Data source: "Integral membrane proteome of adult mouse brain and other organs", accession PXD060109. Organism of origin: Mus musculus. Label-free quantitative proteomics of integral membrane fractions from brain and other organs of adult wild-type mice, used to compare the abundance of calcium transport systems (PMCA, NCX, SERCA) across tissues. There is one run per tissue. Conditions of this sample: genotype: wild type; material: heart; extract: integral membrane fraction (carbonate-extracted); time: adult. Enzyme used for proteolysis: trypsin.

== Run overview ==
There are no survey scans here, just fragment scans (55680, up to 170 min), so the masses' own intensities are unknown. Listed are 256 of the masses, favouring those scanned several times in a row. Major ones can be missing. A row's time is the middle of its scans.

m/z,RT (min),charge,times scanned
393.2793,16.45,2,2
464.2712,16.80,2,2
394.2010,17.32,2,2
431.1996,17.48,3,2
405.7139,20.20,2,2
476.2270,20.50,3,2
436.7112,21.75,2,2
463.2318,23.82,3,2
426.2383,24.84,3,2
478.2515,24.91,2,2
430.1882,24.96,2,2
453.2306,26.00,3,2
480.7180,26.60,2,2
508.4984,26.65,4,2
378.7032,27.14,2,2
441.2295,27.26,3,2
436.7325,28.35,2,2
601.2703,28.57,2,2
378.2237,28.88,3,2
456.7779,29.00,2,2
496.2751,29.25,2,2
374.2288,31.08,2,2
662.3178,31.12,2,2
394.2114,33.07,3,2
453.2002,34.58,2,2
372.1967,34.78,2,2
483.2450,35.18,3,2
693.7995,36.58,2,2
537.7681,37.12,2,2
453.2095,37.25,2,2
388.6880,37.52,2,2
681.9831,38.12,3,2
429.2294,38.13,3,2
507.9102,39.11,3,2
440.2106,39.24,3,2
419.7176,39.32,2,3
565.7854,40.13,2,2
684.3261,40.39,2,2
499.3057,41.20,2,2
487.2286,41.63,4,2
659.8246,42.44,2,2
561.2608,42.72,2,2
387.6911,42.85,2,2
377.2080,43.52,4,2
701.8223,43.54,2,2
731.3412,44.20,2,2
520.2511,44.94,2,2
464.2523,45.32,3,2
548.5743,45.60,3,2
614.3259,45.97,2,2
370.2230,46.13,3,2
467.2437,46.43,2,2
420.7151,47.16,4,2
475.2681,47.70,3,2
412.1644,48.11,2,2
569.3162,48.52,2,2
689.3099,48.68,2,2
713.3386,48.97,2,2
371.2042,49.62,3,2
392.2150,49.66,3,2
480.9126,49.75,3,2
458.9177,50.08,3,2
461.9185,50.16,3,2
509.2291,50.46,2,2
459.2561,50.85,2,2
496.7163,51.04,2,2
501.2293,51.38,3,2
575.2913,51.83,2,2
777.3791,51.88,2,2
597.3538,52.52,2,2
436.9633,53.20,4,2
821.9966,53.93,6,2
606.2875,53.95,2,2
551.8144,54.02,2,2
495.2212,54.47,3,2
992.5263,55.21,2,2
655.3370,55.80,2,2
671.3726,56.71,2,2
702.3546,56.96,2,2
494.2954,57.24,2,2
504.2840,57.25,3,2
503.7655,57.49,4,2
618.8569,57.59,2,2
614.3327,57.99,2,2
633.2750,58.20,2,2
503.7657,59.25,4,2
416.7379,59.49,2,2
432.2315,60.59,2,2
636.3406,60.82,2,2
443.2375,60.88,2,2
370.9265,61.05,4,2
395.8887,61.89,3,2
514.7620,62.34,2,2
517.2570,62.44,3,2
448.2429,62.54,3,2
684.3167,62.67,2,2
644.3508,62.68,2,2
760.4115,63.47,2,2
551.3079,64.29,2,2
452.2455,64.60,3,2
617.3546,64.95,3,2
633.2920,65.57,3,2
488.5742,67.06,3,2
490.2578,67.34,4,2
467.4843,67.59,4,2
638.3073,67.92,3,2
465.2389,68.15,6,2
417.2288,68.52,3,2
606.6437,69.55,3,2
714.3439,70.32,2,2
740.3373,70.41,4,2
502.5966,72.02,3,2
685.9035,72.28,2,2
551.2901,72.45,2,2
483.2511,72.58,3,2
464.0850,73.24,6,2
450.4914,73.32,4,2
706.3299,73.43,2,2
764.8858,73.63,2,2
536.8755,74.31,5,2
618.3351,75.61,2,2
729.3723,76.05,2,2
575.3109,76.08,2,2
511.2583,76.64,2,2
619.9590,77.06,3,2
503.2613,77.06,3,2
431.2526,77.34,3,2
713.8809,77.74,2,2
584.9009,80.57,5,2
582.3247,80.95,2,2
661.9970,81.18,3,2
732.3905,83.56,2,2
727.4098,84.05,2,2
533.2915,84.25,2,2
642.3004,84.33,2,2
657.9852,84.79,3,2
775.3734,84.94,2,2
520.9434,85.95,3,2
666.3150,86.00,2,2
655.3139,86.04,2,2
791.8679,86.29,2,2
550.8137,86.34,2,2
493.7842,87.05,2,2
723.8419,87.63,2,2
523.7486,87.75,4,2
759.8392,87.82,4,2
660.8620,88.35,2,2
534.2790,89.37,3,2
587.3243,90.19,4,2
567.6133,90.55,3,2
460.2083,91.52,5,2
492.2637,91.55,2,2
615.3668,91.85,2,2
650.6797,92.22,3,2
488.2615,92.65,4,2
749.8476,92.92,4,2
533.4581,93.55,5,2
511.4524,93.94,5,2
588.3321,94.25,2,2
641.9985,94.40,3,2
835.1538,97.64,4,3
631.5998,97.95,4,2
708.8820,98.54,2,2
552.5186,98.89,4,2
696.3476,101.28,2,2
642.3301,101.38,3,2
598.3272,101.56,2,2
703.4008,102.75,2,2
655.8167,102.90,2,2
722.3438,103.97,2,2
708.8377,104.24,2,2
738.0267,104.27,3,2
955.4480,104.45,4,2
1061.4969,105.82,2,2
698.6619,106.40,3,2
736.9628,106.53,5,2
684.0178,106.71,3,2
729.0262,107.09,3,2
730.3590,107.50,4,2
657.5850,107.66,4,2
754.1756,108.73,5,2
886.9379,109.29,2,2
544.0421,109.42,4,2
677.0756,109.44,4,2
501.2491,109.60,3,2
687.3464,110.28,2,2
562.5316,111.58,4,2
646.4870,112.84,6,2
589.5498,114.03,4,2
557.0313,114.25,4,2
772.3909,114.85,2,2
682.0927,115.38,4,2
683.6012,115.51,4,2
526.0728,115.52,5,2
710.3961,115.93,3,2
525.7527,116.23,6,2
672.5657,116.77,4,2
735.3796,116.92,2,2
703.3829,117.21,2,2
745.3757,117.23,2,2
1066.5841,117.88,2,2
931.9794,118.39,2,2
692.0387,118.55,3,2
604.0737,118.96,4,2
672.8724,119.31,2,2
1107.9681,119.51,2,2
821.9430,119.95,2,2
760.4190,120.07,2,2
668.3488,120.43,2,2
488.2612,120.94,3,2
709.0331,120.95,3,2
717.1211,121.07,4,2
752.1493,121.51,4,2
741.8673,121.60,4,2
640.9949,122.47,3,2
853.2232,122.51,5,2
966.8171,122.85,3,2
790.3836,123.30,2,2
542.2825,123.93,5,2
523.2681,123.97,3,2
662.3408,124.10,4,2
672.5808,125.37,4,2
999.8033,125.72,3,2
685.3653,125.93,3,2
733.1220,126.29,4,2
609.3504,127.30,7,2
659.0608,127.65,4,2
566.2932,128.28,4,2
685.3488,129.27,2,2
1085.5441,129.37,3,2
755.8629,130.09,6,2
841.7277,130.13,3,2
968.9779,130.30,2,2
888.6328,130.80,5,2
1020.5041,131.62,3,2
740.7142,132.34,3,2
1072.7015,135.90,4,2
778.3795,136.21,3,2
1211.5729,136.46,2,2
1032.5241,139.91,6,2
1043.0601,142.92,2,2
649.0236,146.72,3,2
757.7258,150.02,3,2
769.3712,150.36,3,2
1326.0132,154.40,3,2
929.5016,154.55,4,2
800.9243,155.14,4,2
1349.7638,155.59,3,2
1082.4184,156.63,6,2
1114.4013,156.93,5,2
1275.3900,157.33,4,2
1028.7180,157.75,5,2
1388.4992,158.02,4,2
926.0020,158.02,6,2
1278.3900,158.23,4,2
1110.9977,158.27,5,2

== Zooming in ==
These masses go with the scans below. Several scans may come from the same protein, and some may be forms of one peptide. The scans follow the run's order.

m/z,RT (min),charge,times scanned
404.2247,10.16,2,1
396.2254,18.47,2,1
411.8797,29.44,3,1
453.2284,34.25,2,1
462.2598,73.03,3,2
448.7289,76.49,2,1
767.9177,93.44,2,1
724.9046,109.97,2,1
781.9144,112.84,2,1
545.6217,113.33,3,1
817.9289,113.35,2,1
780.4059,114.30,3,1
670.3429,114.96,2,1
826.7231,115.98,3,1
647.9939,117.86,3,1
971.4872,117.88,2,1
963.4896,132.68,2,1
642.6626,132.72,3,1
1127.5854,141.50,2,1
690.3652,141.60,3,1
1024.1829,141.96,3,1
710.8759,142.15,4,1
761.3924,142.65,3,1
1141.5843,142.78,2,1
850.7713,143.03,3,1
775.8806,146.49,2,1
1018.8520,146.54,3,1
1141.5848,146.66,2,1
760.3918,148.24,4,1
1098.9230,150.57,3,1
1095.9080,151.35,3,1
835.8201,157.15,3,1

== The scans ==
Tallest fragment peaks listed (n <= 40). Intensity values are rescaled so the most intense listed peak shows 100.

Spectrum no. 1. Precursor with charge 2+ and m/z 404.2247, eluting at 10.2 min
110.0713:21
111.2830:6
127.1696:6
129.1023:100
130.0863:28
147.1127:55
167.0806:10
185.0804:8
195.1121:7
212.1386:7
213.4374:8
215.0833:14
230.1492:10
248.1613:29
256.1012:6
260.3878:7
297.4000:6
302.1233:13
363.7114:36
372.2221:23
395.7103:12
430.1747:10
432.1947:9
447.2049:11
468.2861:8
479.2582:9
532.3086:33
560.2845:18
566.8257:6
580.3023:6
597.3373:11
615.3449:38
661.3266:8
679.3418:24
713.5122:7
Fragment ions:
  147.1127 y1 +K
  248.1613 y2 +T
  532.3086 y5 +GNI
  679.3418 y6 +M(ox)
  447.2049 b4
  560.2845 b5 +I
  661.3266 b6 +T
  129.1023 y1-H2O
  130.0863 y1-NH3
  230.1492 y2-H2O
  615.3449 y6-CH4SO
  212.1386 b2-CH4SO
  430.1747 b4-NH3
  597.3373 b6-CH4SO
  372.2221 precursor-CH4SO 2+
  395.7103 precursor-NH3 2+
First choice: KM(ox)GNITK, 0.98

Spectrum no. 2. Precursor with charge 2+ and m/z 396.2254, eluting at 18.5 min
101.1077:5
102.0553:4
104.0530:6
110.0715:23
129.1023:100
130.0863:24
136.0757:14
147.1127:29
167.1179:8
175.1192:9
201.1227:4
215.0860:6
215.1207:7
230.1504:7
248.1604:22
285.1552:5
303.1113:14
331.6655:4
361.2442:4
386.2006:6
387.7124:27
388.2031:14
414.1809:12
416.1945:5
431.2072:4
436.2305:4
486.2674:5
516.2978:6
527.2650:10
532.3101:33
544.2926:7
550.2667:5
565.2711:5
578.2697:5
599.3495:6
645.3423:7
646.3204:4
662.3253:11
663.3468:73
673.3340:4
Relative to scan 1, this peptide measures about 16.00 Da lighter. Shared peaks include scan 1's y1, y2 and y5. Shifted by that mass: scan 1's b4 to 431.2072, b5 to 544.2926, b6 to 645.3423, y6 to 663.3468.
Fragment ions:
  147.1127 y1 +K
  248.1604 y2 +T
  361.2442 y3 +I
  532.3101 y5 +GN
  663.3468 y6 +M
  431.2072 b4
  544.2926 b5 +I
  645.3423 b6 +T
  129.1023 y1-H2O
  130.0863 y1-NH3
  230.1504 y2-H2O
  646.3204 y6-NH3
  414.1809 b4-NH3
  527.2650 b5-NH3
  101.1077 a1
  516.2978 a5
  387.7124 precursor-NH3 2+
  285.1552 internal GNI
  303.1113 internal MGN
  386.2006 internal GNIT
  416.1945 internal MGNI
  104.0530 immonium M
First choice: KMGNITK, 0.99

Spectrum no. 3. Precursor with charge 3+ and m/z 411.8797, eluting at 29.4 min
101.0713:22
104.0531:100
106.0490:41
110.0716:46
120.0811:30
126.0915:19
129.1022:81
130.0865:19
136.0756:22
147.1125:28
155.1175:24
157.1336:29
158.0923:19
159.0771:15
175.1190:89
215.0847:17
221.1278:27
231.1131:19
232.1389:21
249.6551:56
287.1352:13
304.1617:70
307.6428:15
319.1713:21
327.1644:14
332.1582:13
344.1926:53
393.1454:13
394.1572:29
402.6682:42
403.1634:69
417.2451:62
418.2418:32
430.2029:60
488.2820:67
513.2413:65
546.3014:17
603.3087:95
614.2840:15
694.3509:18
Fragment ions: none made
First choice: unidentified

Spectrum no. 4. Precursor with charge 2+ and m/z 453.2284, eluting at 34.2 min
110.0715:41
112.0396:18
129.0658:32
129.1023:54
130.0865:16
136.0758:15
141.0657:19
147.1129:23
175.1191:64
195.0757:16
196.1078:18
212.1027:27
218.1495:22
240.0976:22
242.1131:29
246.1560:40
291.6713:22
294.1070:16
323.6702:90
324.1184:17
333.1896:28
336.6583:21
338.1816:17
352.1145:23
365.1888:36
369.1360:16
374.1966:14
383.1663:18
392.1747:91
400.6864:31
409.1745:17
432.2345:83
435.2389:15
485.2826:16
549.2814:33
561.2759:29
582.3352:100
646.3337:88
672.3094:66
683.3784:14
Fragment ions:
  175.1191 y1 +R
  435.2389 y3 +LM(ox)
  549.2814 y4 +N
  646.3337 y5 +P
  323.6702 y5 2+
  374.1966 y6 2+ +T
  485.2826 y4-CH4SO
  582.3352 y5-CH4SO
  291.6713 y5-CH4SO 2+
  365.1888 y6-H2O 2+
  141.0657 b2-H2O
  242.1131 b3-H2O
First choice: GTTPNLM(ox)R, 0.99

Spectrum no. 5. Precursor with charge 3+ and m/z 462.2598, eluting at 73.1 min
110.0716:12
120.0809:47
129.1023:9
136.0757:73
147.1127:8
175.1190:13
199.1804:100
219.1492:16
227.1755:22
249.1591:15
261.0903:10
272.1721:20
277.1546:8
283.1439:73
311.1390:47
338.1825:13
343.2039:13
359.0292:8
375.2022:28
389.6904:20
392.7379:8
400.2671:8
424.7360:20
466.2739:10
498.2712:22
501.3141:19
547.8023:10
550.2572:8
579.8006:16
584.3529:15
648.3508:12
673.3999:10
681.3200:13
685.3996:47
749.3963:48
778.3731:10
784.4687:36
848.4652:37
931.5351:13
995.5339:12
Fragment ions:
  175.1190 y1 +R
  272.1721 y2 +P
  400.2671 y3 +K
  501.3141 y4 +T
  648.3508 y5 +M(ox)
  749.3963 y6 +T
  375.2022 y6 2+
  848.4652 y7 +V
  424.7360 y7 2+
  995.5339 y8 +F
  498.2712 y8 2+
  579.8006 y9 2+ +Y
  227.1755 b2 +II
  584.3529 y5-CH4SO
  685.3996 y6-CH4SO
  343.2039 y6-CH4SO 2+
  784.4687 y7-CH4SO
  392.7379 y7-CH4SO 2+
  931.5351 y8-CH4SO
  466.2739 y8-CH4SO 2+
  547.8023 y9-CH4SO 2+
  199.1804 a2
  249.1591 internal IY-CO
  277.1546 internal IY
  283.1439 internal YF-CO
  311.1390 internal YF
  120.0809 immonium F
  136.0757 immonium Y
First choice: IIYFVTM(ox)TKPR, 0.99

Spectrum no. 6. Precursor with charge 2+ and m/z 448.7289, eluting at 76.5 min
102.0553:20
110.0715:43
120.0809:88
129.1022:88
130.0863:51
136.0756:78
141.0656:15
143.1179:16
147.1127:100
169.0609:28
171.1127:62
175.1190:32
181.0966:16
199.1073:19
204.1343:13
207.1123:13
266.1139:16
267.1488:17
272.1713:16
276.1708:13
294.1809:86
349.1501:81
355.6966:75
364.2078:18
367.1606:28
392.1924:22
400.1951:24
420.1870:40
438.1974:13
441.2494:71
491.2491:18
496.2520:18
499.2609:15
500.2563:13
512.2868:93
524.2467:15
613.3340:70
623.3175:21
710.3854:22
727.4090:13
Fragment ions:
  147.1127 y1 +K
  294.1809 y2 +F
  441.2494 y3 +F
  512.2868 y4 +A
  613.3340 y5 +T
  710.3854 y6 +P
  355.6966 y6 2+
  129.1022 y1-H2O
  130.0863 y1-NH3
  276.1708 y2-H2O
  169.0609 b2-H2O
  266.1139 b3-H2O
  367.1606 b4-H2O
  438.1974 b5-H2O
  102.0553 a1
  171.1127 internal PT-CO
  181.0966 internal PT-H2O
  199.1073 internal PT
  120.0809 immonium F
First choice: EGPTAFFK, 0.99

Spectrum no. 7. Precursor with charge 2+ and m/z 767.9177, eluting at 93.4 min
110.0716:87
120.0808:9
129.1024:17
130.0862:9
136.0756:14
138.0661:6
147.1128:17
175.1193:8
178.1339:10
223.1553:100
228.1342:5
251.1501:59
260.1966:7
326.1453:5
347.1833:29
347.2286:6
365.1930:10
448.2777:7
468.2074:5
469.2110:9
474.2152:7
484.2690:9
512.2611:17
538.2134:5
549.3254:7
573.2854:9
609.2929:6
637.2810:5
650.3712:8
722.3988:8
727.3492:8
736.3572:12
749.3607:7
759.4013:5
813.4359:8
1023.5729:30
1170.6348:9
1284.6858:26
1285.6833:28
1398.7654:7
Fragment ions:
  147.1128 y1 +K
  260.1966 y2 +I
  347.2286 y3 +S
  448.2777 y4 +T
  549.3254 y5 +T
  650.3712 y6 +T
  813.4359 y7 +Y
  1023.5729 y9 +PL
  1170.6348 y10 +F
  1284.6858 y11 +N
  251.1501 b2 +HI
  365.1930 b3 +N
  512.2611 b4 +F
  722.3988 b6 +PL
  129.1024 y1-H2O
  130.0862 y1-NH3
  347.1833 b3-H2O
  223.1553 a2
  484.2690 a4
  759.4013 precursor-NH3 2+
  228.1342 internal IN
  110.0716 immonium H
  120.0808 immonium F
  136.0756 immonium Y
  1285.6833 y11 iso1
First choice: HINFPLYTTTSIK, 0.99

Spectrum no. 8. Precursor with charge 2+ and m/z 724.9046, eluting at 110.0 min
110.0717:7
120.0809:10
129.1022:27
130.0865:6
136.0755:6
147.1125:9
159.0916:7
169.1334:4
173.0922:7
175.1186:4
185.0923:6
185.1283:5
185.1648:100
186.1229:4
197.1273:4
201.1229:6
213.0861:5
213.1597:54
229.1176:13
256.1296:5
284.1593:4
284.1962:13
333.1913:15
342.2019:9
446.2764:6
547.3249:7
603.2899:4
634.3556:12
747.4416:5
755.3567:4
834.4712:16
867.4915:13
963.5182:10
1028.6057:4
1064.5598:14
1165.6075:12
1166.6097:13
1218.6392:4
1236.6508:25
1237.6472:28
Fragment ions:
  147.1125 y1 +K
  333.1913 y2 +W
  446.2764 y3 +L
  547.3249 y4 +T
  634.3556 y5 +S
  747.4416 y6 +L
  834.4712 y7 +S
  963.5182 y8 +E
  1064.5598 y9 +T
  1165.6075 y10 +T
  1236.6508 y11 +A
  213.1597 b2 +VI
  284.1962 b3 +A
  129.1022 y1-H2O
  130.0865 y1-NH3
  1218.6392 y11-H2O
  185.1648 a2
  173.0922 internal AT
  185.1283 internal IA
  201.1229 internal SL
  159.0916 immonium W
  1166.6097 y10 iso1
  1237.6472 y11 iso1
First choice: VIATTESLSTLWK, 0.99

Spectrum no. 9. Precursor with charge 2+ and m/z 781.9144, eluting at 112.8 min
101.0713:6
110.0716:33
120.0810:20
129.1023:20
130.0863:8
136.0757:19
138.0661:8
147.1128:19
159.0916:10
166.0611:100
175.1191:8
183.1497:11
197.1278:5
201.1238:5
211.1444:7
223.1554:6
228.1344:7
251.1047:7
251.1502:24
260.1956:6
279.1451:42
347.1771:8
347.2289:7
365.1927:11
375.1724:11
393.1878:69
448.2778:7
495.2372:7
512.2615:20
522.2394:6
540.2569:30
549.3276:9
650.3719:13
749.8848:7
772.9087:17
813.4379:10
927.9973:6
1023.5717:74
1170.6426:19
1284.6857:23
Compared with scan 7, the neutral mass is about 27.99 Da heavier. The peaks in common include that scan's y3, y4, y5, y6, y7, y9, y10 and y11. Shifted by that mass: scan 7's b2 to 279.1451, b3 to 393.1878, b4 to 540.2569.
Fragment ions:
  147.1128 y1 +K
  260.1956 y2 +I
  347.2289 y3 +S
  448.2778 y4 +T
  549.3276 y5 +T
  650.3719 y6 +T
  813.4379 y7 +Y
  1023.5717 y9 +PL
  1170.6426 y10 +F
  1284.6857 y11 +N
  166.0611 b1 +(fo)-H
  279.1451 b2 +I
  393.1878 b3 +N
  540.2569 b4 +F
  129.1023 y1-H2O
  130.0863 y1-NH3
  138.0661 a1
  251.1502 a2
  365.1927 a3
  512.2615 a4
  772.9087 precursor-H2O 2+
  183.1497 internal PL-CO
  201.1238 internal SI
  211.1444 internal PL
  228.1344 internal IN
  110.0716 immonium H
  120.0810 immonium F
  136.0757 immonium Y
First choice: (fo)-HINFPLYTTTSIK, 0.90

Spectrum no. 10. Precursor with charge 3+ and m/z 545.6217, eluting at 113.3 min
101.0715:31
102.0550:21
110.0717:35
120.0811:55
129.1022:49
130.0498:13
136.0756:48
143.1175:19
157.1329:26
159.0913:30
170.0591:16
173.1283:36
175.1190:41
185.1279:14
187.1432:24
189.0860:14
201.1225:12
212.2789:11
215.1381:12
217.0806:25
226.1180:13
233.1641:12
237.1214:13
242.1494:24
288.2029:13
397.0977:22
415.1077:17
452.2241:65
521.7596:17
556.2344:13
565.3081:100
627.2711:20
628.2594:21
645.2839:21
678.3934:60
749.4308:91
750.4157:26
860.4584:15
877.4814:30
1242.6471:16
Fragment ions:
  175.1190 y1 +R
  452.2241 y3 +YN
  565.3081 y4 +L
  678.3934 y5 +I
  749.4308 y6 +A
  877.4814 y7 +Q
  217.0806 b2 +TD
  645.2839 b7
  860.4584 y7-NH3
  556.2344 b6-H2O
  627.2711 b7-H2O
  628.2594 b7-NH3
  189.0860 a2
  157.1329 internal AL-CO
  185.1279 internal AL
  242.1494 internal LQ
  101.0715 immonium Q
  136.0756 immonium Y
First choice: TDANTAALQAILYNR, 0.99

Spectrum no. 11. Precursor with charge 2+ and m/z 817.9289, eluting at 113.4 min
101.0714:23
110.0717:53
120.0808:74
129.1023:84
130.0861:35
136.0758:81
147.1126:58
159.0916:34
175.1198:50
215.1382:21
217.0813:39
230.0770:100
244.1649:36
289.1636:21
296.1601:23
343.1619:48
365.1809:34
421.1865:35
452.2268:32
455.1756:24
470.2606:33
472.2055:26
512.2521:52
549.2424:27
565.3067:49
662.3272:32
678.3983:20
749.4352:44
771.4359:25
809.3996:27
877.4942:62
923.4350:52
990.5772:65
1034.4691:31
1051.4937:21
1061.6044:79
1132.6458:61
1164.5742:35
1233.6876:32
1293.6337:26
The same neutral mass as scan 10, at another charge and at about the same time. Shared peaks include that scan's b2, y1, y3, y4, y5, y6 and y7.
Fragment ions:
  175.1198 y1 +R
  289.1636 y2 +N
  452.2268 y3 +Y
  565.3067 y4 +L
  678.3983 y5 +I
  749.4352 y6 +A
  877.4942 y7 +Q
  990.5772 y8 +L
  1061.6044 y9 +A
  1132.6458 y10 +A
  1233.6876 y11 +T
  217.0813 b2 +TD
  101.0714 immonium Q
  136.0758 immonium Y
First choice: TDANTAALQAILYNR, 0.99

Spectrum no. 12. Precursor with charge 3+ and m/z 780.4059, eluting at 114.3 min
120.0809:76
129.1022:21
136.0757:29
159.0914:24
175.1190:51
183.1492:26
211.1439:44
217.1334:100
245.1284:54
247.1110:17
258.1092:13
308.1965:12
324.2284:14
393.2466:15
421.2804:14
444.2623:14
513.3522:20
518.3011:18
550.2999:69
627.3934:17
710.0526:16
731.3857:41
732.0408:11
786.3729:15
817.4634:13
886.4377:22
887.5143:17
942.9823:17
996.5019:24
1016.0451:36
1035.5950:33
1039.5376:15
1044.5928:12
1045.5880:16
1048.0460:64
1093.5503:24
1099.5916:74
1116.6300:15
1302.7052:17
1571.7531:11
Fragment ions:
  175.1190 y1 +R
  513.3522 y4 +PIK
  627.3934 y5 +N
  887.5143 y7 +LM(ox)
  444.2623 y7 2+
  1099.5916 y9 +PD
  550.2999 y9 2+
  1571.7531 y13
  786.3729 y13 2+
  886.4377 y15 2+ +SI
  942.9823 y16 2+ +I
  1048.0460 y18 2+ +PL
  731.3857 y19 3+ +P
  245.1284 b2 +FP
  1035.5950 y9-CH4SO
  518.3011 y9-CH4SO 2+
  1016.0451 y18-CH4SO 2+
  1039.5376 y18-NH3 2+
  217.1334 a2
  183.1492 internal PL-CO
  211.1439 internal PL
  308.1965 internal PPL
  324.2284 internal PLI
  421.2804 internal PPLI
  120.0809 immonium F
First choice: FPPLISINENDPDLM(ox)NPIKR, 0.90

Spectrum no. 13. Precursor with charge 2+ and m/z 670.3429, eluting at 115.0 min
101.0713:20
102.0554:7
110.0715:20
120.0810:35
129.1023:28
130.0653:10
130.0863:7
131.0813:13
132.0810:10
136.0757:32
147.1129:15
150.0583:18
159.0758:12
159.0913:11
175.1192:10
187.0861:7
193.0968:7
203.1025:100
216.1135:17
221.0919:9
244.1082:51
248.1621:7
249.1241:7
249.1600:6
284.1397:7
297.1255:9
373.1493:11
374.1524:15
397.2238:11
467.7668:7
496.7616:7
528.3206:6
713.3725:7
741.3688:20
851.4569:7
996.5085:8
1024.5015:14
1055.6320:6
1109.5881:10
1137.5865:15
Fragment ions:
  203.1025 y2 +PS
  159.0758 b2 +SA
  741.3688 b7
  1024.5015 b9 +PW
  1137.5865 b10 +L
  131.0813 a2
  713.3725 a7
  996.5085 a9
  1109.5881 a10
  397.2238 internal PWL
  101.0713 immonium Q
  110.0715 immonium H
  120.0810 immonium F
  159.0913 immonium W
First choice: SAQFGLHPWLPS, 0.60

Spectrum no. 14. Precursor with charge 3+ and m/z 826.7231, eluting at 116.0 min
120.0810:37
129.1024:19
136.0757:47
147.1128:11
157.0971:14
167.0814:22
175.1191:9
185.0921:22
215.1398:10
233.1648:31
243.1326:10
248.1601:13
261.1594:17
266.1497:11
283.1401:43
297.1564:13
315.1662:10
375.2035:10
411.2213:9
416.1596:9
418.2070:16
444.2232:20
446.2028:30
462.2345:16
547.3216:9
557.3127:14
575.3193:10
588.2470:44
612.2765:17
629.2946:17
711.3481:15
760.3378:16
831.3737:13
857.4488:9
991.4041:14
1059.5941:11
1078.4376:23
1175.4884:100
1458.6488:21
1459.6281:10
Fragment ions:
  147.1128 y1 +K
  248.1601 y2 +T
  411.2213 y3 +Y
  629.2946 y5 +SM
  760.3378 y6 +M
  831.3737 y7 +A
  991.4041 y8 +C(cam)
  1078.4376 y9 +S
  1175.4884 y10 +P
  588.2470 y10 2+
  1458.6488 y13 +PSV
  261.1594 b2 +FI
  375.2035 b3 +N
  462.2345 b4 +S
  575.3193 b5 +L
  857.4488 b8 +PGQ
  129.1024 y1-H2O
  444.2232 b4-H2O
  557.3127 b5-H2O
  233.1648 a2
  547.3216 a5
  157.0971 internal PS-CO
  167.0814 internal PS-H2O
  185.0921 internal PS
  283.1401 internal PGQ
  297.1564 internal INS-H2O
  315.1662 internal INS
  416.1596 internal PSC(cam)A
  446.2028 internal PGQY
  120.0810 immonium F
  136.0757 immonium Y
First choice: FINSLPGQYPSVPSC(cam)AMSMYTK, 0.99

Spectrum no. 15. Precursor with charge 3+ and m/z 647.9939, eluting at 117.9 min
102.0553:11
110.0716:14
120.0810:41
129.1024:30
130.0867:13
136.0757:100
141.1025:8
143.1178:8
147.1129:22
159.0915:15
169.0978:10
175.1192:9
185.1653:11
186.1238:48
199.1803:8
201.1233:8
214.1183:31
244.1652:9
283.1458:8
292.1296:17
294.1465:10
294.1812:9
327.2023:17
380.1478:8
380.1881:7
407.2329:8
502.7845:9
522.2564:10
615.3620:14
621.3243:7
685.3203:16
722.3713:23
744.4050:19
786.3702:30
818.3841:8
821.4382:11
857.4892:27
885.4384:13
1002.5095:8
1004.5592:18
Fragment ions:
  147.1129 y1 +K
  294.1465 y2 +M(ox)
  407.2329 y3 +L
  522.2564 y4 +D
  685.3203 y5 +Y
  786.3702 y6 +T
  885.4384 y7 +V
  214.1183 b2 +NV
  327.2023 b3 +I
  129.1024 y1-H2O
  130.0867 y1-NH3
  621.3243 y5-CH4SO
  722.3713 y6-CH4SO
  821.4382 y7-CH4SO
  186.1238 a2
  201.1233 internal VT
  380.1478 internal TYD
  102.0553 immonium E
  136.0757 immonium Y
First choice: NVIINC(cam)TELVTYDLM(ox)K, 0.99

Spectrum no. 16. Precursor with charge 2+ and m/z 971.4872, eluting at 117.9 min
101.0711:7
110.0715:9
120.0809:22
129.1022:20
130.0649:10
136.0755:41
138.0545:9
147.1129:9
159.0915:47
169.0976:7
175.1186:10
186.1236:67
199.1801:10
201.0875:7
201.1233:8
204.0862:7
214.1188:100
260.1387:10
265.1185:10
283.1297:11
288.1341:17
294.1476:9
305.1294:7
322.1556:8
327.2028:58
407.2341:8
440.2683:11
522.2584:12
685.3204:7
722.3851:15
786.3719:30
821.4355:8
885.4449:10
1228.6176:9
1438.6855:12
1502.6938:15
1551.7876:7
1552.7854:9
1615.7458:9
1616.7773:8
The same neutral mass as scan 15, at another charge and at about the same time. Shared peaks include that scan's b3, y1, y2, y3, y4, y5, y6 and y7.
Fragment ions:
  147.1129 y1 +K
  294.1476 y2 +M(ox)
  407.2341 y3 +L
  522.2584 y4 +D
  685.3204 y5 +Y
  786.3719 y6 +T
  885.4449 y7 +V
  1228.6176 y10 +TEL
  1502.6938 y12 +NC(cam)
  1615.7458 y13 +I
  214.1188 b2 +NV
  327.2028 b3 +I
  129.1022 y1-H2O
  821.4355 y7-CH4SO
  1438.6855 y12-CH4SO
  186.1236 a2
  201.1233 internal VT
  265.1185 internal TY
  136.0755 immonium Y
First choice: NVIINC(cam)TELVTYDLM(ox)K, 0.99

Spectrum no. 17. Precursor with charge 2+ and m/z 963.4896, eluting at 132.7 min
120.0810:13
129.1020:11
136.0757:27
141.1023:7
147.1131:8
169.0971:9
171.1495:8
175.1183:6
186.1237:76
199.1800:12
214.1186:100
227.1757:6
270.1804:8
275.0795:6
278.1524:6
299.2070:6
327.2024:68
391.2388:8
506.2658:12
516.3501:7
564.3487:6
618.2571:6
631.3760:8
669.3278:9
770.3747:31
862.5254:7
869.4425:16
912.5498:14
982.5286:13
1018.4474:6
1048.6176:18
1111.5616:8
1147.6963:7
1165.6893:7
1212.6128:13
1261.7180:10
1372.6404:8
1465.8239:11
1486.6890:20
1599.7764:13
Compared with scan 16, the neutral mass is about 16.00 Da lighter. Shared peaks include scan 16's b2, b3 and y1. Moved by the same mass: scan 16's y2 to 278.1524, y3 to 391.2388, y4 to 506.2658, y5 to 669.3278, y6 to 770.3747.
Fragment ions:
  147.1131 y1 +K
  278.1524 y2 +M
  391.2388 y3 +L
  506.2658 y4 +D
  669.3278 y5 +Y
  770.3747 y6 +T
  869.4425 y7 +V
  982.5286 y8 +L
  1111.5616 y9 +E
  1212.6128 y10 +T
  1372.6404 y11 +C(cam)
  1486.6890 y12 +N
  1599.7764 y13 +I
  214.1186 b2 +NV
  327.2024 b3 +I
  129.1020 y1-H2O
  186.1237 a2
  299.2070 a3
  199.1800 internal II-CO
  227.1757 internal II
  275.0795 internal NC(cam)
  136.0757 immonium Y
First choice: NVIINC(cam)TELVTYDLMK, 0.99
Apparently also in the isolation window: GLYQGFNVSVQGIIIYR (2+), giving y1 175.1183, y4 564.3487, y9 1048.6176, y11 1261.7180, y13 1465.8239

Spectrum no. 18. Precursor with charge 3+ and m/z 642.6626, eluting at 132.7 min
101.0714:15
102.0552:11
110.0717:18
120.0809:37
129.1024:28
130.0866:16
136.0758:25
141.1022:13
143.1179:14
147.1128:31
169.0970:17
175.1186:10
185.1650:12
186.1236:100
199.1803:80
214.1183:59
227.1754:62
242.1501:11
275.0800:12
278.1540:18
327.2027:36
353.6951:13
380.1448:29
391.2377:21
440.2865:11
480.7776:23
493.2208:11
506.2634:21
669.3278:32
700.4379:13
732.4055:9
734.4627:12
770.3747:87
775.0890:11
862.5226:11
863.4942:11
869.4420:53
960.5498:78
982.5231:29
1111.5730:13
Same neutral mass as scan 17, at another charge and at about the same time. Shared peaks include that scan's y2, y3, y4, y5, y6, y7, y8 and y9.
Fragment ions:
  147.1128 y1 +K
  278.1540 y2 +M
  391.2377 y3 +L
  506.2634 y4 +D
  669.3278 y5 +Y
  770.3747 y6 +T
  869.4420 y7 +V
  982.5231 y8 +L
  1111.5730 y9 +E
  214.1183 b2 +NV
  327.2027 b3 +I
  440.2865 b4 +I
  129.1024 y1-H2O
  130.0866 y1-NH3
  186.1236 a2
  199.1803 internal II-CO
  227.1754 internal II
  275.0800 internal NC(cam)
  380.1448 internal TYD
  102.0552 immonium E
  136.0758 immonium Y
First choice: NVIINC(cam)TELVTYDLMK, 0.99

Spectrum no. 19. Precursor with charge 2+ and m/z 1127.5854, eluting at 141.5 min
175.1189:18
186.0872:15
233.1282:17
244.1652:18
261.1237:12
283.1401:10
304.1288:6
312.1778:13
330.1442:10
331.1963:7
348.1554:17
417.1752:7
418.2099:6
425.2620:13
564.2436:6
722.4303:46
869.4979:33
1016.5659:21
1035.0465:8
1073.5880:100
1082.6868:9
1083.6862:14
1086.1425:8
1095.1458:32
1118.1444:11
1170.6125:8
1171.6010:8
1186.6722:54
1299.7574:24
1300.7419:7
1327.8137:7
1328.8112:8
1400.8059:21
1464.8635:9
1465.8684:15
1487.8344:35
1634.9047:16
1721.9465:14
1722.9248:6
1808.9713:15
Fragment ions:
  175.1189 y1 +R
  312.1778 y2 +H
  425.2620 y3 +I
  722.4303 y6 +PSI
  869.4979 y7 +F
  1016.5659 y8 +F
  1073.5880 y9 +G
  1186.6722 y10 +L
  1299.7574 y11 +L
  1400.8059 y12 +T
  1487.8344 y13 +S
  1634.9047 y14 +F
  1721.9465 y15 +S
  1808.9713 y16 +S
  1035.0465 y18 2+ +PY
  186.0872 b2 +AN
  283.1401 b3 +P
  233.1282 internal PY-CO
  261.1237 internal PY
  330.1442 internal PYS-H2O
  348.1554 internal PYS
First choice: ANPYSSFSTLLGFFPSIIHR, 0.99

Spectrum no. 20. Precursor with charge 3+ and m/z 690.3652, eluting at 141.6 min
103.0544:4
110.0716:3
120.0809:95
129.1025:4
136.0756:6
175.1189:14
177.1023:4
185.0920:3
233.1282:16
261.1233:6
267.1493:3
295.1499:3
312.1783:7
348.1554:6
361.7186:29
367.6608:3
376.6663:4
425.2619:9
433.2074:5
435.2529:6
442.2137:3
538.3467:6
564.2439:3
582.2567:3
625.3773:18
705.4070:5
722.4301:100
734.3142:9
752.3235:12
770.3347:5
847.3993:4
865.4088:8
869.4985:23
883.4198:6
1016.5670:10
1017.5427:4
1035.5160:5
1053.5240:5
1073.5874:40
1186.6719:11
Relative to scan 19, this peptide measures about 185.08 Da lighter. Recurring here: that scan's y1, y2, y3, y6, y7, y8, y9 and y10.
Fragment ions:
  175.1189 y1 +R
  312.1783 y2 +H
  425.2619 y3 +I
  538.3467 y4 +I
  625.3773 y5 +S
  722.4301 y6 +P
  361.7186 y6 2+
  869.4985 y7 +F
  435.2529 y7 2+
  1016.5670 y8 +F
  1073.5874 y9 +G
  1186.6719 y10 +L
  261.1233 b2 +PY
  348.1554 b3 +S
  582.2567 b5 +SF
  770.3347 b7 +ST
  883.4198 b8 +L
  1053.5240 b10 +LG
  295.1499 y2-NH3
  705.4070 y6-NH3
  564.2439 b5-H2O
  752.3235 b7-H2O
  865.4088 b8-H2O
  1035.5160 b10-H2O
  233.1282 a2
  185.0920 internal PS
  110.0716 immonium H
  120.0809 immonium F
  136.0756 immonium Y
First choice: PYSSFSTLLGFFPSIIHR, 0.99

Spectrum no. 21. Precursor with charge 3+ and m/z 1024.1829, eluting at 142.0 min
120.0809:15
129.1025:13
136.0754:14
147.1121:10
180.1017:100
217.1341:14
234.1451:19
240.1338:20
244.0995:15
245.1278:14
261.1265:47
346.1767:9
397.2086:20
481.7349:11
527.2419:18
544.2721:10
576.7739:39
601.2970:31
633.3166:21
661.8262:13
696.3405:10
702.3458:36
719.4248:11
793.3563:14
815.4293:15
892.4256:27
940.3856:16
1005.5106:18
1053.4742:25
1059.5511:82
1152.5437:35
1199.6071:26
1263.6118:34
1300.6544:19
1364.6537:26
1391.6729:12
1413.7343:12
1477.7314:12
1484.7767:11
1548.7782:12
Fragment ions:
  147.1121 y1 +K
  234.1451 y2 +S
  397.2086 y3 +Y
  544.2721 y4 +F
  601.2970 y5 +G
  702.3458 y6 +T
  815.4293 y7 +L
  1059.5511 y9 +PF
  1263.6118 y11 +GM(ox)
  1364.6537 y12 +T
  1477.7314 y13 +L
  1548.7782 y14 +A
  261.1265 b2 +IM(ox)
  940.3856 b8
  1053.4742 b9 +L
  1152.5437 b10 +V
  129.1025 y1-H2O
  1199.6071 y11-CH4SO
  1300.6544 y12-CH4SO
  1413.7343 y13-CH4SO
  1484.7767 y14-CH4SO
  1391.6729 b13-H2O
  217.1341 internal PF-CO
  245.1278 internal PF
  346.1767 internal PFT
  120.0809 immonium F
  136.0754 immonium Y
First choice: IM(ox)PFTSSC(cam)LVIGSLALTGM(ox)PFLTGFYSK, 0.99

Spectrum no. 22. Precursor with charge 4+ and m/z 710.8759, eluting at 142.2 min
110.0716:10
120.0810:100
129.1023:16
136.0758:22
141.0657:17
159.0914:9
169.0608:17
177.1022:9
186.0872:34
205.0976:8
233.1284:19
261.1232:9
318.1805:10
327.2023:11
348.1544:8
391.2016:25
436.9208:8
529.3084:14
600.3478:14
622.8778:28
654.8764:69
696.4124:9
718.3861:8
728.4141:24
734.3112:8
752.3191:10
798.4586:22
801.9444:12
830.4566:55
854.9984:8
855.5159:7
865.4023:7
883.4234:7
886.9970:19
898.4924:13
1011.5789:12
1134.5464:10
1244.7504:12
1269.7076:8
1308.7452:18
Relative to scan 19, the neutral mass is about 586.32 Da heavier. Recurring here: that scan's b2. Moved by the same mass: that scan's y2 to 898.4924 (y7 here), y3 to 1011.5789 (y8 here), y6 to 1308.7452 (y11 here).
Fragment ions:
  391.2016 y3 +PM(ox)K
  898.4924 y7
  1011.5789 y8 +I
  1308.7452 y11 +PSI
  654.8764 y11 2+
  436.9208 y11 3+
  728.4141 y12 2+ +F
  801.9444 y13 2+ +F
  830.4566 y14 2+ +G
  886.9970 y15 2+ +L
  186.0872 b2 +AN
  129.1023 y1-H2O
  327.2023 y3-CH4SO
  1244.7504 y11-CH4SO
  622.8778 y11-CH4SO 2+
  696.4124 y12-CH4SO 2+
  798.4586 y14-CH4SO 2+
  854.9984 y15-CH4SO 2+
  169.0608 b2-NH3
  177.1022 internal GF-CO
  205.0976 internal GF
  233.1284 internal PY-CO
  261.1232 internal PY
  318.1805 internal LGF
  348.1544 internal PYS
  110.0716 immonium H
  120.0810 immonium F
  136.0758 immonium Y
First choice: ANPYSSFSTLLGFFPSIIHRITPM(ox)K, 0.90

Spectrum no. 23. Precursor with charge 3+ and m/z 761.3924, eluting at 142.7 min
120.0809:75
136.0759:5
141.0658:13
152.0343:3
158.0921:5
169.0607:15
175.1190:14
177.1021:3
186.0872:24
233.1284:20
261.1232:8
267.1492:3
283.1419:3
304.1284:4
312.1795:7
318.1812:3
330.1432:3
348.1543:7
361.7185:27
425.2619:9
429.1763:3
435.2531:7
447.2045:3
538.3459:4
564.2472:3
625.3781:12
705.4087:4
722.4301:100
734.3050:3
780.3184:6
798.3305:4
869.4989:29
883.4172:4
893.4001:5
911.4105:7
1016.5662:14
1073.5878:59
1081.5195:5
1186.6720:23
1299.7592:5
Fragment ions:
  175.1190 y1 +R
  312.1795 y2 +H
  425.2619 y3 +I
  538.3459 y4 +I
  625.3781 y5 +S
  722.4301 y6 +P
  361.7185 y6 2+
  869.4989 y7 +F
  435.2531 y7 2+
  1016.5662 y8 +F
  1073.5878 y9 +G
  1186.6720 y10 +L
  1299.7592 y11 +L
  186.0872 b2 +AN
  283.1419 b3 +P
  705.4087 y6-NH3
  169.0607 b2-NH3
  429.1763 b4-NH3
  158.0921 a2
  233.1284 internal PY-CO
  261.1232 internal PY
  318.1812 internal LGF
  330.1432 internal PYS-H2O
  348.1543 internal PYS
  120.0809 immonium F
  136.0759 immonium Y
First choice: ANPYSSFS(fo)TLLGFFPSIIHR, 0.25; or ANPYS(fo)SFSTLLGFFPSIIHR, 0.25; or ANPYSS(fo)FSTLLGFFPSIIHR, 0.25; or ANPYSSFST(fo)LLGFFPSIIHR, 0.15
Same sequence; the site is what is uncertain.

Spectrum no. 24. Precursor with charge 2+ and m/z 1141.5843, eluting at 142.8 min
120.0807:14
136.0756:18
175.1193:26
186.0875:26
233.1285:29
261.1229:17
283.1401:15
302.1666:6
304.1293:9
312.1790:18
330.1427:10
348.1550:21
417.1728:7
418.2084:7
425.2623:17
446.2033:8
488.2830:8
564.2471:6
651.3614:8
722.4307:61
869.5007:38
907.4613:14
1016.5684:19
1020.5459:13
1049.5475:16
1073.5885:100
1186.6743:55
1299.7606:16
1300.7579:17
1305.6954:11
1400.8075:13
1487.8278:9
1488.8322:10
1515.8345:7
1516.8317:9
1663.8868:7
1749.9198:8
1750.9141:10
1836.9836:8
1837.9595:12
Compared with scan 19, this peptide measures about 28.00 Da heavier. Recurring here: that scan's y3, y6, y7, y8, y9, y10, y11 and y12. Shifted by that mass: scan 19's y13 to 1515.8345, y15 to 1749.9198.
Fragment ions:
  175.1193 y1 +R
  312.1790 y2 +H
  425.2623 y3 +I
  722.4307 y6 +PSI
  869.5007 y7 +F
  1016.5684 y8 +F
  1073.5885 y9 +G
  1186.6743 y10 +L
  1299.7606 y11 +L
  1400.8075 y12 +T
  1515.8345 y13 +S(fo)
  1749.9198 y15 +SF
  186.0875 b2 +AN
  283.1401 b3 +P
  446.2033 b4 +Y
  418.2084 a4
  233.1285 internal PY-CO
  261.1229 internal PY
  330.1427 internal PYS-H2O
  348.1550 internal PYS
  120.0807 immonium F
  136.0756 immonium Y
  1300.7579 y11 iso1
  1516.8317 y13 iso1
  1750.9141 y15 iso1
First choice: ANPYSSFS(fo)TLLGFFPSIIHR, 0.60; or ANPYSS(fo)FSTLLGFFPSIIHR, 0.25
Same sequence; the site is what is uncertain.

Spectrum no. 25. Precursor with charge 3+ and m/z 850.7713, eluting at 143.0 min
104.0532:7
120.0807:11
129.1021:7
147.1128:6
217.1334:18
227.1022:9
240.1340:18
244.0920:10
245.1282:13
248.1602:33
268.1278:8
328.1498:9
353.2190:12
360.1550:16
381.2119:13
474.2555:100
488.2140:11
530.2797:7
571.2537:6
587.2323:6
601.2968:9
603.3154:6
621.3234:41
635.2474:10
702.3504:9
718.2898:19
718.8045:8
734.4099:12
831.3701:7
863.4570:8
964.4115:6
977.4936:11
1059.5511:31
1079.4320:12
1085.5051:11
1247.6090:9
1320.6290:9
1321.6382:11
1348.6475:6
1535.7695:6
Compared with scan 21, the neutral mass is about 520.23 Da lighter. Shared peaks include that scan's y1, y5, y6 and y9.
Fragment ions:
  147.1128 y1 +K
  601.2968 y5
  702.3504 y6 +T
  1059.5511 y9 +PFL
  530.2797 y9 2+
  1247.6090 y11 +GM
  1348.6475 y12 +T
  129.1021 y1-H2O
  104.0532 immonium M
  120.0807 immonium F
First choice: TSSC(cam)LVIGSLALTGMPFLTGFYSK, 0.90

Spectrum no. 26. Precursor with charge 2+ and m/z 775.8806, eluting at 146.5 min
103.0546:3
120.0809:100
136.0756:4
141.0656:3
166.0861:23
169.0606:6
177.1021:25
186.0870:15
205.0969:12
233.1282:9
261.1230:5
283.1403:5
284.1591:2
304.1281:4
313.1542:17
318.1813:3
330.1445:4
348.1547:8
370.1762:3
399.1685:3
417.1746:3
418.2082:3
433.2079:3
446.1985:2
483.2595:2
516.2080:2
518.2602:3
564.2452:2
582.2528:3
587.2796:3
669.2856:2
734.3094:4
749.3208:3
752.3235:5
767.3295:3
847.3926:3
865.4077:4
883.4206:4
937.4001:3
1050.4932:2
Compared with scan 19, the neutral mass is about 703.41 Da lighter. The peaks in common include scan 19's b2 and b3. Moved by the same mass: that scan's y7 to 166.0861 (y1 here), y8 to 313.1542 (y2 here), y9 to 370.1762 (y3 here), y10 to 483.2595 (y4 here).
Fragment ions:
  166.0861 y1 +F
  313.1542 y2 +F
  370.1762 y3 +G
  483.2595 y4 +L
  186.0870 b2 +AN
  283.1403 b3 +P
  446.1985 b4 +Y
  767.3295 b7 +SSF
  169.0606 b2-NH3
  516.2080 b5-NH3
  749.3208 b7-H2O
  937.4001 b9-H2O
  1050.4932 b10-H2O
  418.2082 a4
  177.1021 internal GF-CO
  205.0969 internal GF
  233.1282 internal PY-CO
  261.1230 internal PY
  318.1813 internal LGF
  330.1445 internal PYS-H2O
  348.1547 internal PYS
  582.2528 internal PYSSF
  669.2856 internal PYSSFS
  120.0809 immonium F
  136.0756 immonium Y
First choice: ANPYSSFSTLLGFF, 0.99

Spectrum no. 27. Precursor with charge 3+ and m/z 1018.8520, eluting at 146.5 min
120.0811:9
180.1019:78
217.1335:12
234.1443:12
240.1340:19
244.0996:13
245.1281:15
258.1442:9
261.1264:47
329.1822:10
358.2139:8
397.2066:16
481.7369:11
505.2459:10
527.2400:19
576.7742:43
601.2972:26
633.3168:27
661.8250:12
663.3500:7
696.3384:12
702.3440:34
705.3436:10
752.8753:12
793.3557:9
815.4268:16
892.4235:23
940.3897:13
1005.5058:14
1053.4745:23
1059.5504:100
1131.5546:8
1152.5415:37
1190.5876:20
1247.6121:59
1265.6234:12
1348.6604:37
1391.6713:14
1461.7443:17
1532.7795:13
Compared with scan 21, this peptide measures about 15.99 Da lighter. Shared peaks include that scan's b9, b10, y2, y3, y5, y6, y7 and y9. Moved by the same mass: scan 21's y11 to 1247.6121, y12 to 1348.6604, y13 to 1461.7443, y14 to 1532.7795.
Fragment ions:
  234.1443 y2 +SK
  397.2066 y3 +Y
  601.2972 y5 +GF
  702.3440 y6 +T
  815.4268 y7 +L
  1059.5504 y9 +PF
  1190.5876 y10 +M
  1247.6121 y11 +G
  1348.6604 y12 +T
  1461.7443 y13 +L
  1532.7795 y14 +A
  261.1264 b2 +IM(ox)
  505.2459 b4 +PF
  940.3897 b8
  1053.4745 b9 +L
  1152.5415 b10 +V
  1265.6234 b11 +I
  1391.6713 b13-H2O
  217.1335 internal PF-CO
  240.1340 internal IGS-H2O
  245.1281 internal PF
  258.1442 internal IGS
  329.1822 internal GSLA
  358.2139 internal PFL
  663.3500 internal PFLTGF
  120.0811 immonium F
First choice: IM(ox)PFTSSC(cam)LVIGSLALTGMPFLTGFYSK, 0.99

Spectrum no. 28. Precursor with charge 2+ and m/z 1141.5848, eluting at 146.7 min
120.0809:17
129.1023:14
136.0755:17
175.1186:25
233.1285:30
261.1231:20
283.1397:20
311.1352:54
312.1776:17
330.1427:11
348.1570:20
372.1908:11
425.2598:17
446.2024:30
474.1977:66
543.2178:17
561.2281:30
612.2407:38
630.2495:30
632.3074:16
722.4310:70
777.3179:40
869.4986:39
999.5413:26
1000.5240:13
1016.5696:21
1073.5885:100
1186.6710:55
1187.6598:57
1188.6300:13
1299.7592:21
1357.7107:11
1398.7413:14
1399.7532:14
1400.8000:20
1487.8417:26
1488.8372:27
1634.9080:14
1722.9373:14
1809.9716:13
Against scan 19, the neutral mass is about 28.00 Da heavier. Recurring here: that scan's y7, y8, y9, y10, y11, y12, y13 and y14. Moved by the same mass: scan 19's b3 to 311.1352.
Fragment ions:
  175.1186 y1 +R
  312.1776 y2 +H
  425.2598 y3 +I
  722.4310 y6 +PSI
  869.4986 y7 +F
  1016.5696 y8 +F
  1073.5885 y9 +G
  1186.6710 y10 +L
  1299.7592 y11 +L
  1400.8000 y12 +T
  1487.8417 y13 +S
  1634.9080 y14 +F
  311.1352 b3 +(fo)-ANP
  474.1977 b4 +Y
  561.2281 b5 +S
  999.5413 y8-NH3
  543.2178 b5-H2O
  630.2495 b6-H2O
  777.3179 b7-H2O
  283.1397 a3
  446.2024 a4
  233.1285 internal PY-CO
  261.1231 internal PY
  330.1427 internal PYS-H2O
  348.1570 internal PYS
  120.0809 immonium F
  136.0755 immonium Y
  1488.8372 y13 iso1
First choice: (fo)-ANPYSSFSTLLGFFPSIIHR, 0.65; or ANPYS(fo)SFSTLLGFFPSIIHR, 0.25
Same sequence; the site is what is uncertain.

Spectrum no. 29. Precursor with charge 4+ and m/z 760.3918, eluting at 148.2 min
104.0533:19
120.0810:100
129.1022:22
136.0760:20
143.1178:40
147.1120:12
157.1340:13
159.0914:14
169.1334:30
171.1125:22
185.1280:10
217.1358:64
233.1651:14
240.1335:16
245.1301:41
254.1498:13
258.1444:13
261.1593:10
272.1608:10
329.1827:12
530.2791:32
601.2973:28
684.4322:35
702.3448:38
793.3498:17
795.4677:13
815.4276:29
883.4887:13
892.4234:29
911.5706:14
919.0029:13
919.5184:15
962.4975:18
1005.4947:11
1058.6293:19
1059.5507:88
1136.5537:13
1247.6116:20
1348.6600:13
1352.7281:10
Compared with scan 27, this peptide measures about 16.00 Da lighter. Recurring here: scan 27's y5, y6, y7, y9, y11 and y12. Shifted by that mass: that scan's b2 to 245.1301, b10 to 1136.5537.
Fragment ions:
  147.1120 y1 +K
  601.2973 y5
  702.3448 y6 +T
  815.4276 y7 +L
  962.4975 y8 +F
  1059.5507 y9 +P
  530.2791 y9 2+
  1247.6116 y11 +GM
  1348.6600 y12 +T
  245.1301 b2 +IM
  1136.5537 b10
  129.1022 y1-H2O
  217.1358 a2
  143.1178 internal IG-CO
  157.1340 internal LA-CO
  171.1125 internal IG
  185.1280 internal LA
  233.1651 internal FL-CO
  240.1335 internal IGS-H2O
  254.1498 internal SLA-H2O
  258.1444 internal IGS
  261.1593 internal FL
  272.1608 internal SLA
  329.1827 internal GSLA
  104.0533 immonium M
  120.0810 immonium F
  136.0760 immonium Y
First choice: IMPFTSSC(cam)LVIGSLALTGMPFLTGFYSK, 0.90

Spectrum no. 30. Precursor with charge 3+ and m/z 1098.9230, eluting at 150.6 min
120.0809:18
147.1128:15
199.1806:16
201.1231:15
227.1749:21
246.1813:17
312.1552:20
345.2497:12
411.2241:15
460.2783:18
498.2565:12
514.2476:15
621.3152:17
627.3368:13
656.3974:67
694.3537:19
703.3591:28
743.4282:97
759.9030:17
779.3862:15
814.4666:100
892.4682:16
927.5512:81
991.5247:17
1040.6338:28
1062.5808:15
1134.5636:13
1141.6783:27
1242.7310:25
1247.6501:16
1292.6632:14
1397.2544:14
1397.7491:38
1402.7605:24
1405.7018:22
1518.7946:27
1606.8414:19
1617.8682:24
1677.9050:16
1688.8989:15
Fragment ions:
  147.1128 y1 +K
  246.1813 y2 +V
  345.2497 y3 +V
  460.2783 y4 +D
  656.3974 y6 +PV
  743.4282 y7 +S
  814.4666 y8 +A
  927.5512 y9 +L
  1040.6338 y10 +L
  1141.6783 y11 +T
  1242.7310 y12 +T
  1402.7605 y13 +C(cam)
  1606.8414 y15 +GF
  1677.9050 y16 +A
  227.1749 b2 +IL
  627.3368 b6
  1134.5636 b10
  1247.6501 b11 +L
  1405.7018 b13 +SA
  703.3591 b13 2+
  1518.7946 b14 +L
  759.9030 b14 2+
  1617.8682 b15 +V
  1688.8989 b16 +A
  694.3537 b13-H2O 2+
  199.1806 a2
  201.1231 internal LS
  312.1552 internal DVP
  411.2241 internal PVDV
  621.3152 internal PC(cam)HLL
  120.0809 immonium F
First choice: ILADDVPC(cam)HLLSALVAGFC(cam)TTLLASPVDVVK, 0.99

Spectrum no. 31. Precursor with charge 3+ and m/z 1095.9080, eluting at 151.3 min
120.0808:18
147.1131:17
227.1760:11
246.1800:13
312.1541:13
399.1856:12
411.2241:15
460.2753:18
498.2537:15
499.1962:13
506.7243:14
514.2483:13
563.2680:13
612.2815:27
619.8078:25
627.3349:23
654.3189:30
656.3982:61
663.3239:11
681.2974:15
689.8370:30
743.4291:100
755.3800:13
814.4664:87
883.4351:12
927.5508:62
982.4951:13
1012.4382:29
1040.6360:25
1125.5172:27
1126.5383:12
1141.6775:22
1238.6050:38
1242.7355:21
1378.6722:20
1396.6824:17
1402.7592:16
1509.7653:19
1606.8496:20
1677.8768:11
Relative to scan 30, the neutral mass is about 9.05 Da lighter. Recurring here: scan 30's y8, y9, y10, y11, y12, y13, y15 and y16. Shifted by that mass, divided by the ion's charge: scan 30's b10 to 1125.5172, b11 to 1238.6050, b13 to 1396.6824, b14 to 1509.7653, b14 2+ to 755.3800.
Fragment ions:
  147.1131 y1 +K
  246.1800 y2 +V
  460.2753 y4 +DV
  656.3982 y6 +PV
  743.4291 y7 +S
  814.4664 y8 +A
  927.5508 y9 +L
  1040.6360 y10 +L
  1141.6775 y11 +T
  1242.7355 y12 +T
  1402.7592 y13 +C(cam)
  1606.8496 y15 +GF
  1677.8768 y16 +A
  227.1760 b2 +IL
  627.3349 b6
  1012.4382 b9 +PC(triox)H
  506.7243 b9 2+
  1125.5172 b10 +L
  563.2680 b10 2+
  1238.6050 b11 +L
  619.8078 b11 2+
  663.3239 b12 2+ +S
  1396.6824 b13 +A
  1509.7653 b14 +L
  755.3800 b14 2+
  654.3189 b12-H2O 2+
  1378.6722 b13-H2O
  689.8370 b13-H2O 2+
  312.1541 internal DVP
  399.1856 internal SPVD
  411.2241 internal PVDV
  499.1962 internal PC(triox)HL
  612.2815 internal PC(triox)HLL
  120.0808 immonium F
First choice: ILADDVPC(triox)HLLSALVAGFC(cam)TTLLASPVDVVK, 0.85

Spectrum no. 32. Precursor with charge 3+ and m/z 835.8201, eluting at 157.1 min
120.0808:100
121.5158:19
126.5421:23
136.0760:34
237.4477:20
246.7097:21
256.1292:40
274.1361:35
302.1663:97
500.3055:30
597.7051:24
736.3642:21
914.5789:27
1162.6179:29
Fragment ions:
  736.3642 y6
  1162.6179 y10
  274.1361 b3 +TTA
  500.3055 b5 +LI
  256.1292 b3-H2O
  120.0808 immonium F
First choice: TTALIISVLGFLIALELNNLTM(ox)K via the M+1 peak, 0.60

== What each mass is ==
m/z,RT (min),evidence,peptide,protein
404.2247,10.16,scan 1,KM(ox)GNITK,Mtnd5
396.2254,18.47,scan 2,KMGNITK,Mtnd5
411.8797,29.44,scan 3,no label,-
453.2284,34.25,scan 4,GTTPNLM(ox)R,Ucp1
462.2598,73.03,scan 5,IIYFVTM(ox)TKPR,Mtnd5
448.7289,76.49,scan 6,EGPTAFFK,Ucp1
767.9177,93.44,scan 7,HINFPLYTTTSIK,Mtnd5
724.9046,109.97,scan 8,VIATTESLSTLWK,Ucp1
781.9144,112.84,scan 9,(fo)-HINFPLYTTTSIK,Mtnd5
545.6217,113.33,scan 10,TDANTAALQAILYNR,Mtnd5
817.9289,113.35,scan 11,TDANTAALQAILYNR,Mtnd5
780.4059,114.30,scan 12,FPPLISINENDPDLM(ox)NPIKR,Mtnd5
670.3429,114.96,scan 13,SAQFGLHPWLPS (uncertain),"Mtnd5, if the peptide is right"
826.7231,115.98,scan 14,FINSLPGQYPSVPSC(cam)AMSMYTK,Ucp1
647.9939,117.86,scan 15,NVIINC(cam)TELVTYDLM(ox)K,Ucp1
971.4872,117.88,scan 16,NVIINC(cam)TELVTYDLM(ox)K,Ucp1
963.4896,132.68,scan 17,NVIINC(cam)TELVTYDLMK,Ucp1
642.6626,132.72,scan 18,NVIINC(cam)TELVTYDLMK,Ucp1
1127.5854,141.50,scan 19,ANPYSSFSTLLGFFPSIIHR,Mtnd5
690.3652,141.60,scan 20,PYSSFSTLLGFFPSIIHR,Mtnd5
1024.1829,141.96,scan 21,IM(ox)PFTSSC(cam)LVIGSLALTGM(ox)PFLTGFYSK,Mtnd5
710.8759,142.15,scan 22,ANPYSSFSTLLGFFPSIIHRITPM(ox)K,Mtnd5
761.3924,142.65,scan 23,ANPYSSFS(fo)TLLGFFPSIIHR (site uncertain),Mtnd5
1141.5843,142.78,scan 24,ANPYSSFS(fo)TLLGFFPSIIHR (site uncertain),Mtnd5
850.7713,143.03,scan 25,TSSC(cam)LVIGSLALTGMPFLTGFYSK,Mtnd5
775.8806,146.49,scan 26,ANPYSSFSTLLGFF,Mtnd5
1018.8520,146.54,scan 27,IM(ox)PFTSSC(cam)LVIGSLALTGMPFLTGFYSK,Mtnd5
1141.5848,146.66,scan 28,(fo)-ANPYSSFSTLLGFFPSIIHR (site uncertain),Mtnd5
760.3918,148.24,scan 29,IMPFTSSC(cam)LVIGSLALTGMPFLTGFYSK,Mtnd5
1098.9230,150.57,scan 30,ILADDVPC(cam)HLLSALVAGFC(cam)TTLLASPVDVVK,Ucp1
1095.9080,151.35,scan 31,ILADDVPC(triox)HLLSALVAGFC(cam)TTLLASPVDVVK,Ucp1
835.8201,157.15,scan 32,TTALIISVLGFLIALELNNLTM(ox)K via the M+1 peak (uncertain),"Mtnd5, if the peptide is right"

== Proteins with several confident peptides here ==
- Scans 1, 2, 5, 7, 9, 10, 11, 12, 19, 20, 21, 22, 23, 24, 25, 26, 27, 28 and 29: 11 peptides of NADH-ubiquinone oxidoreductase chain 5 (Mtnd5, P03921). These scans cover residues 29-41, 162-176, 358-392, 426-456 and 516-540 of its 607 residues. Scans 13 and 32 may belong here too.
- Scans 4, 6, 8, 14, 15, 16, 17, 18, 30 and 31: 6 peptides of Mitochondrial brown fat uncoupling protein 1 (Ucp1, P12242). These scans cover residues 163-199, 207-237 and 240-269 of its 307 residues.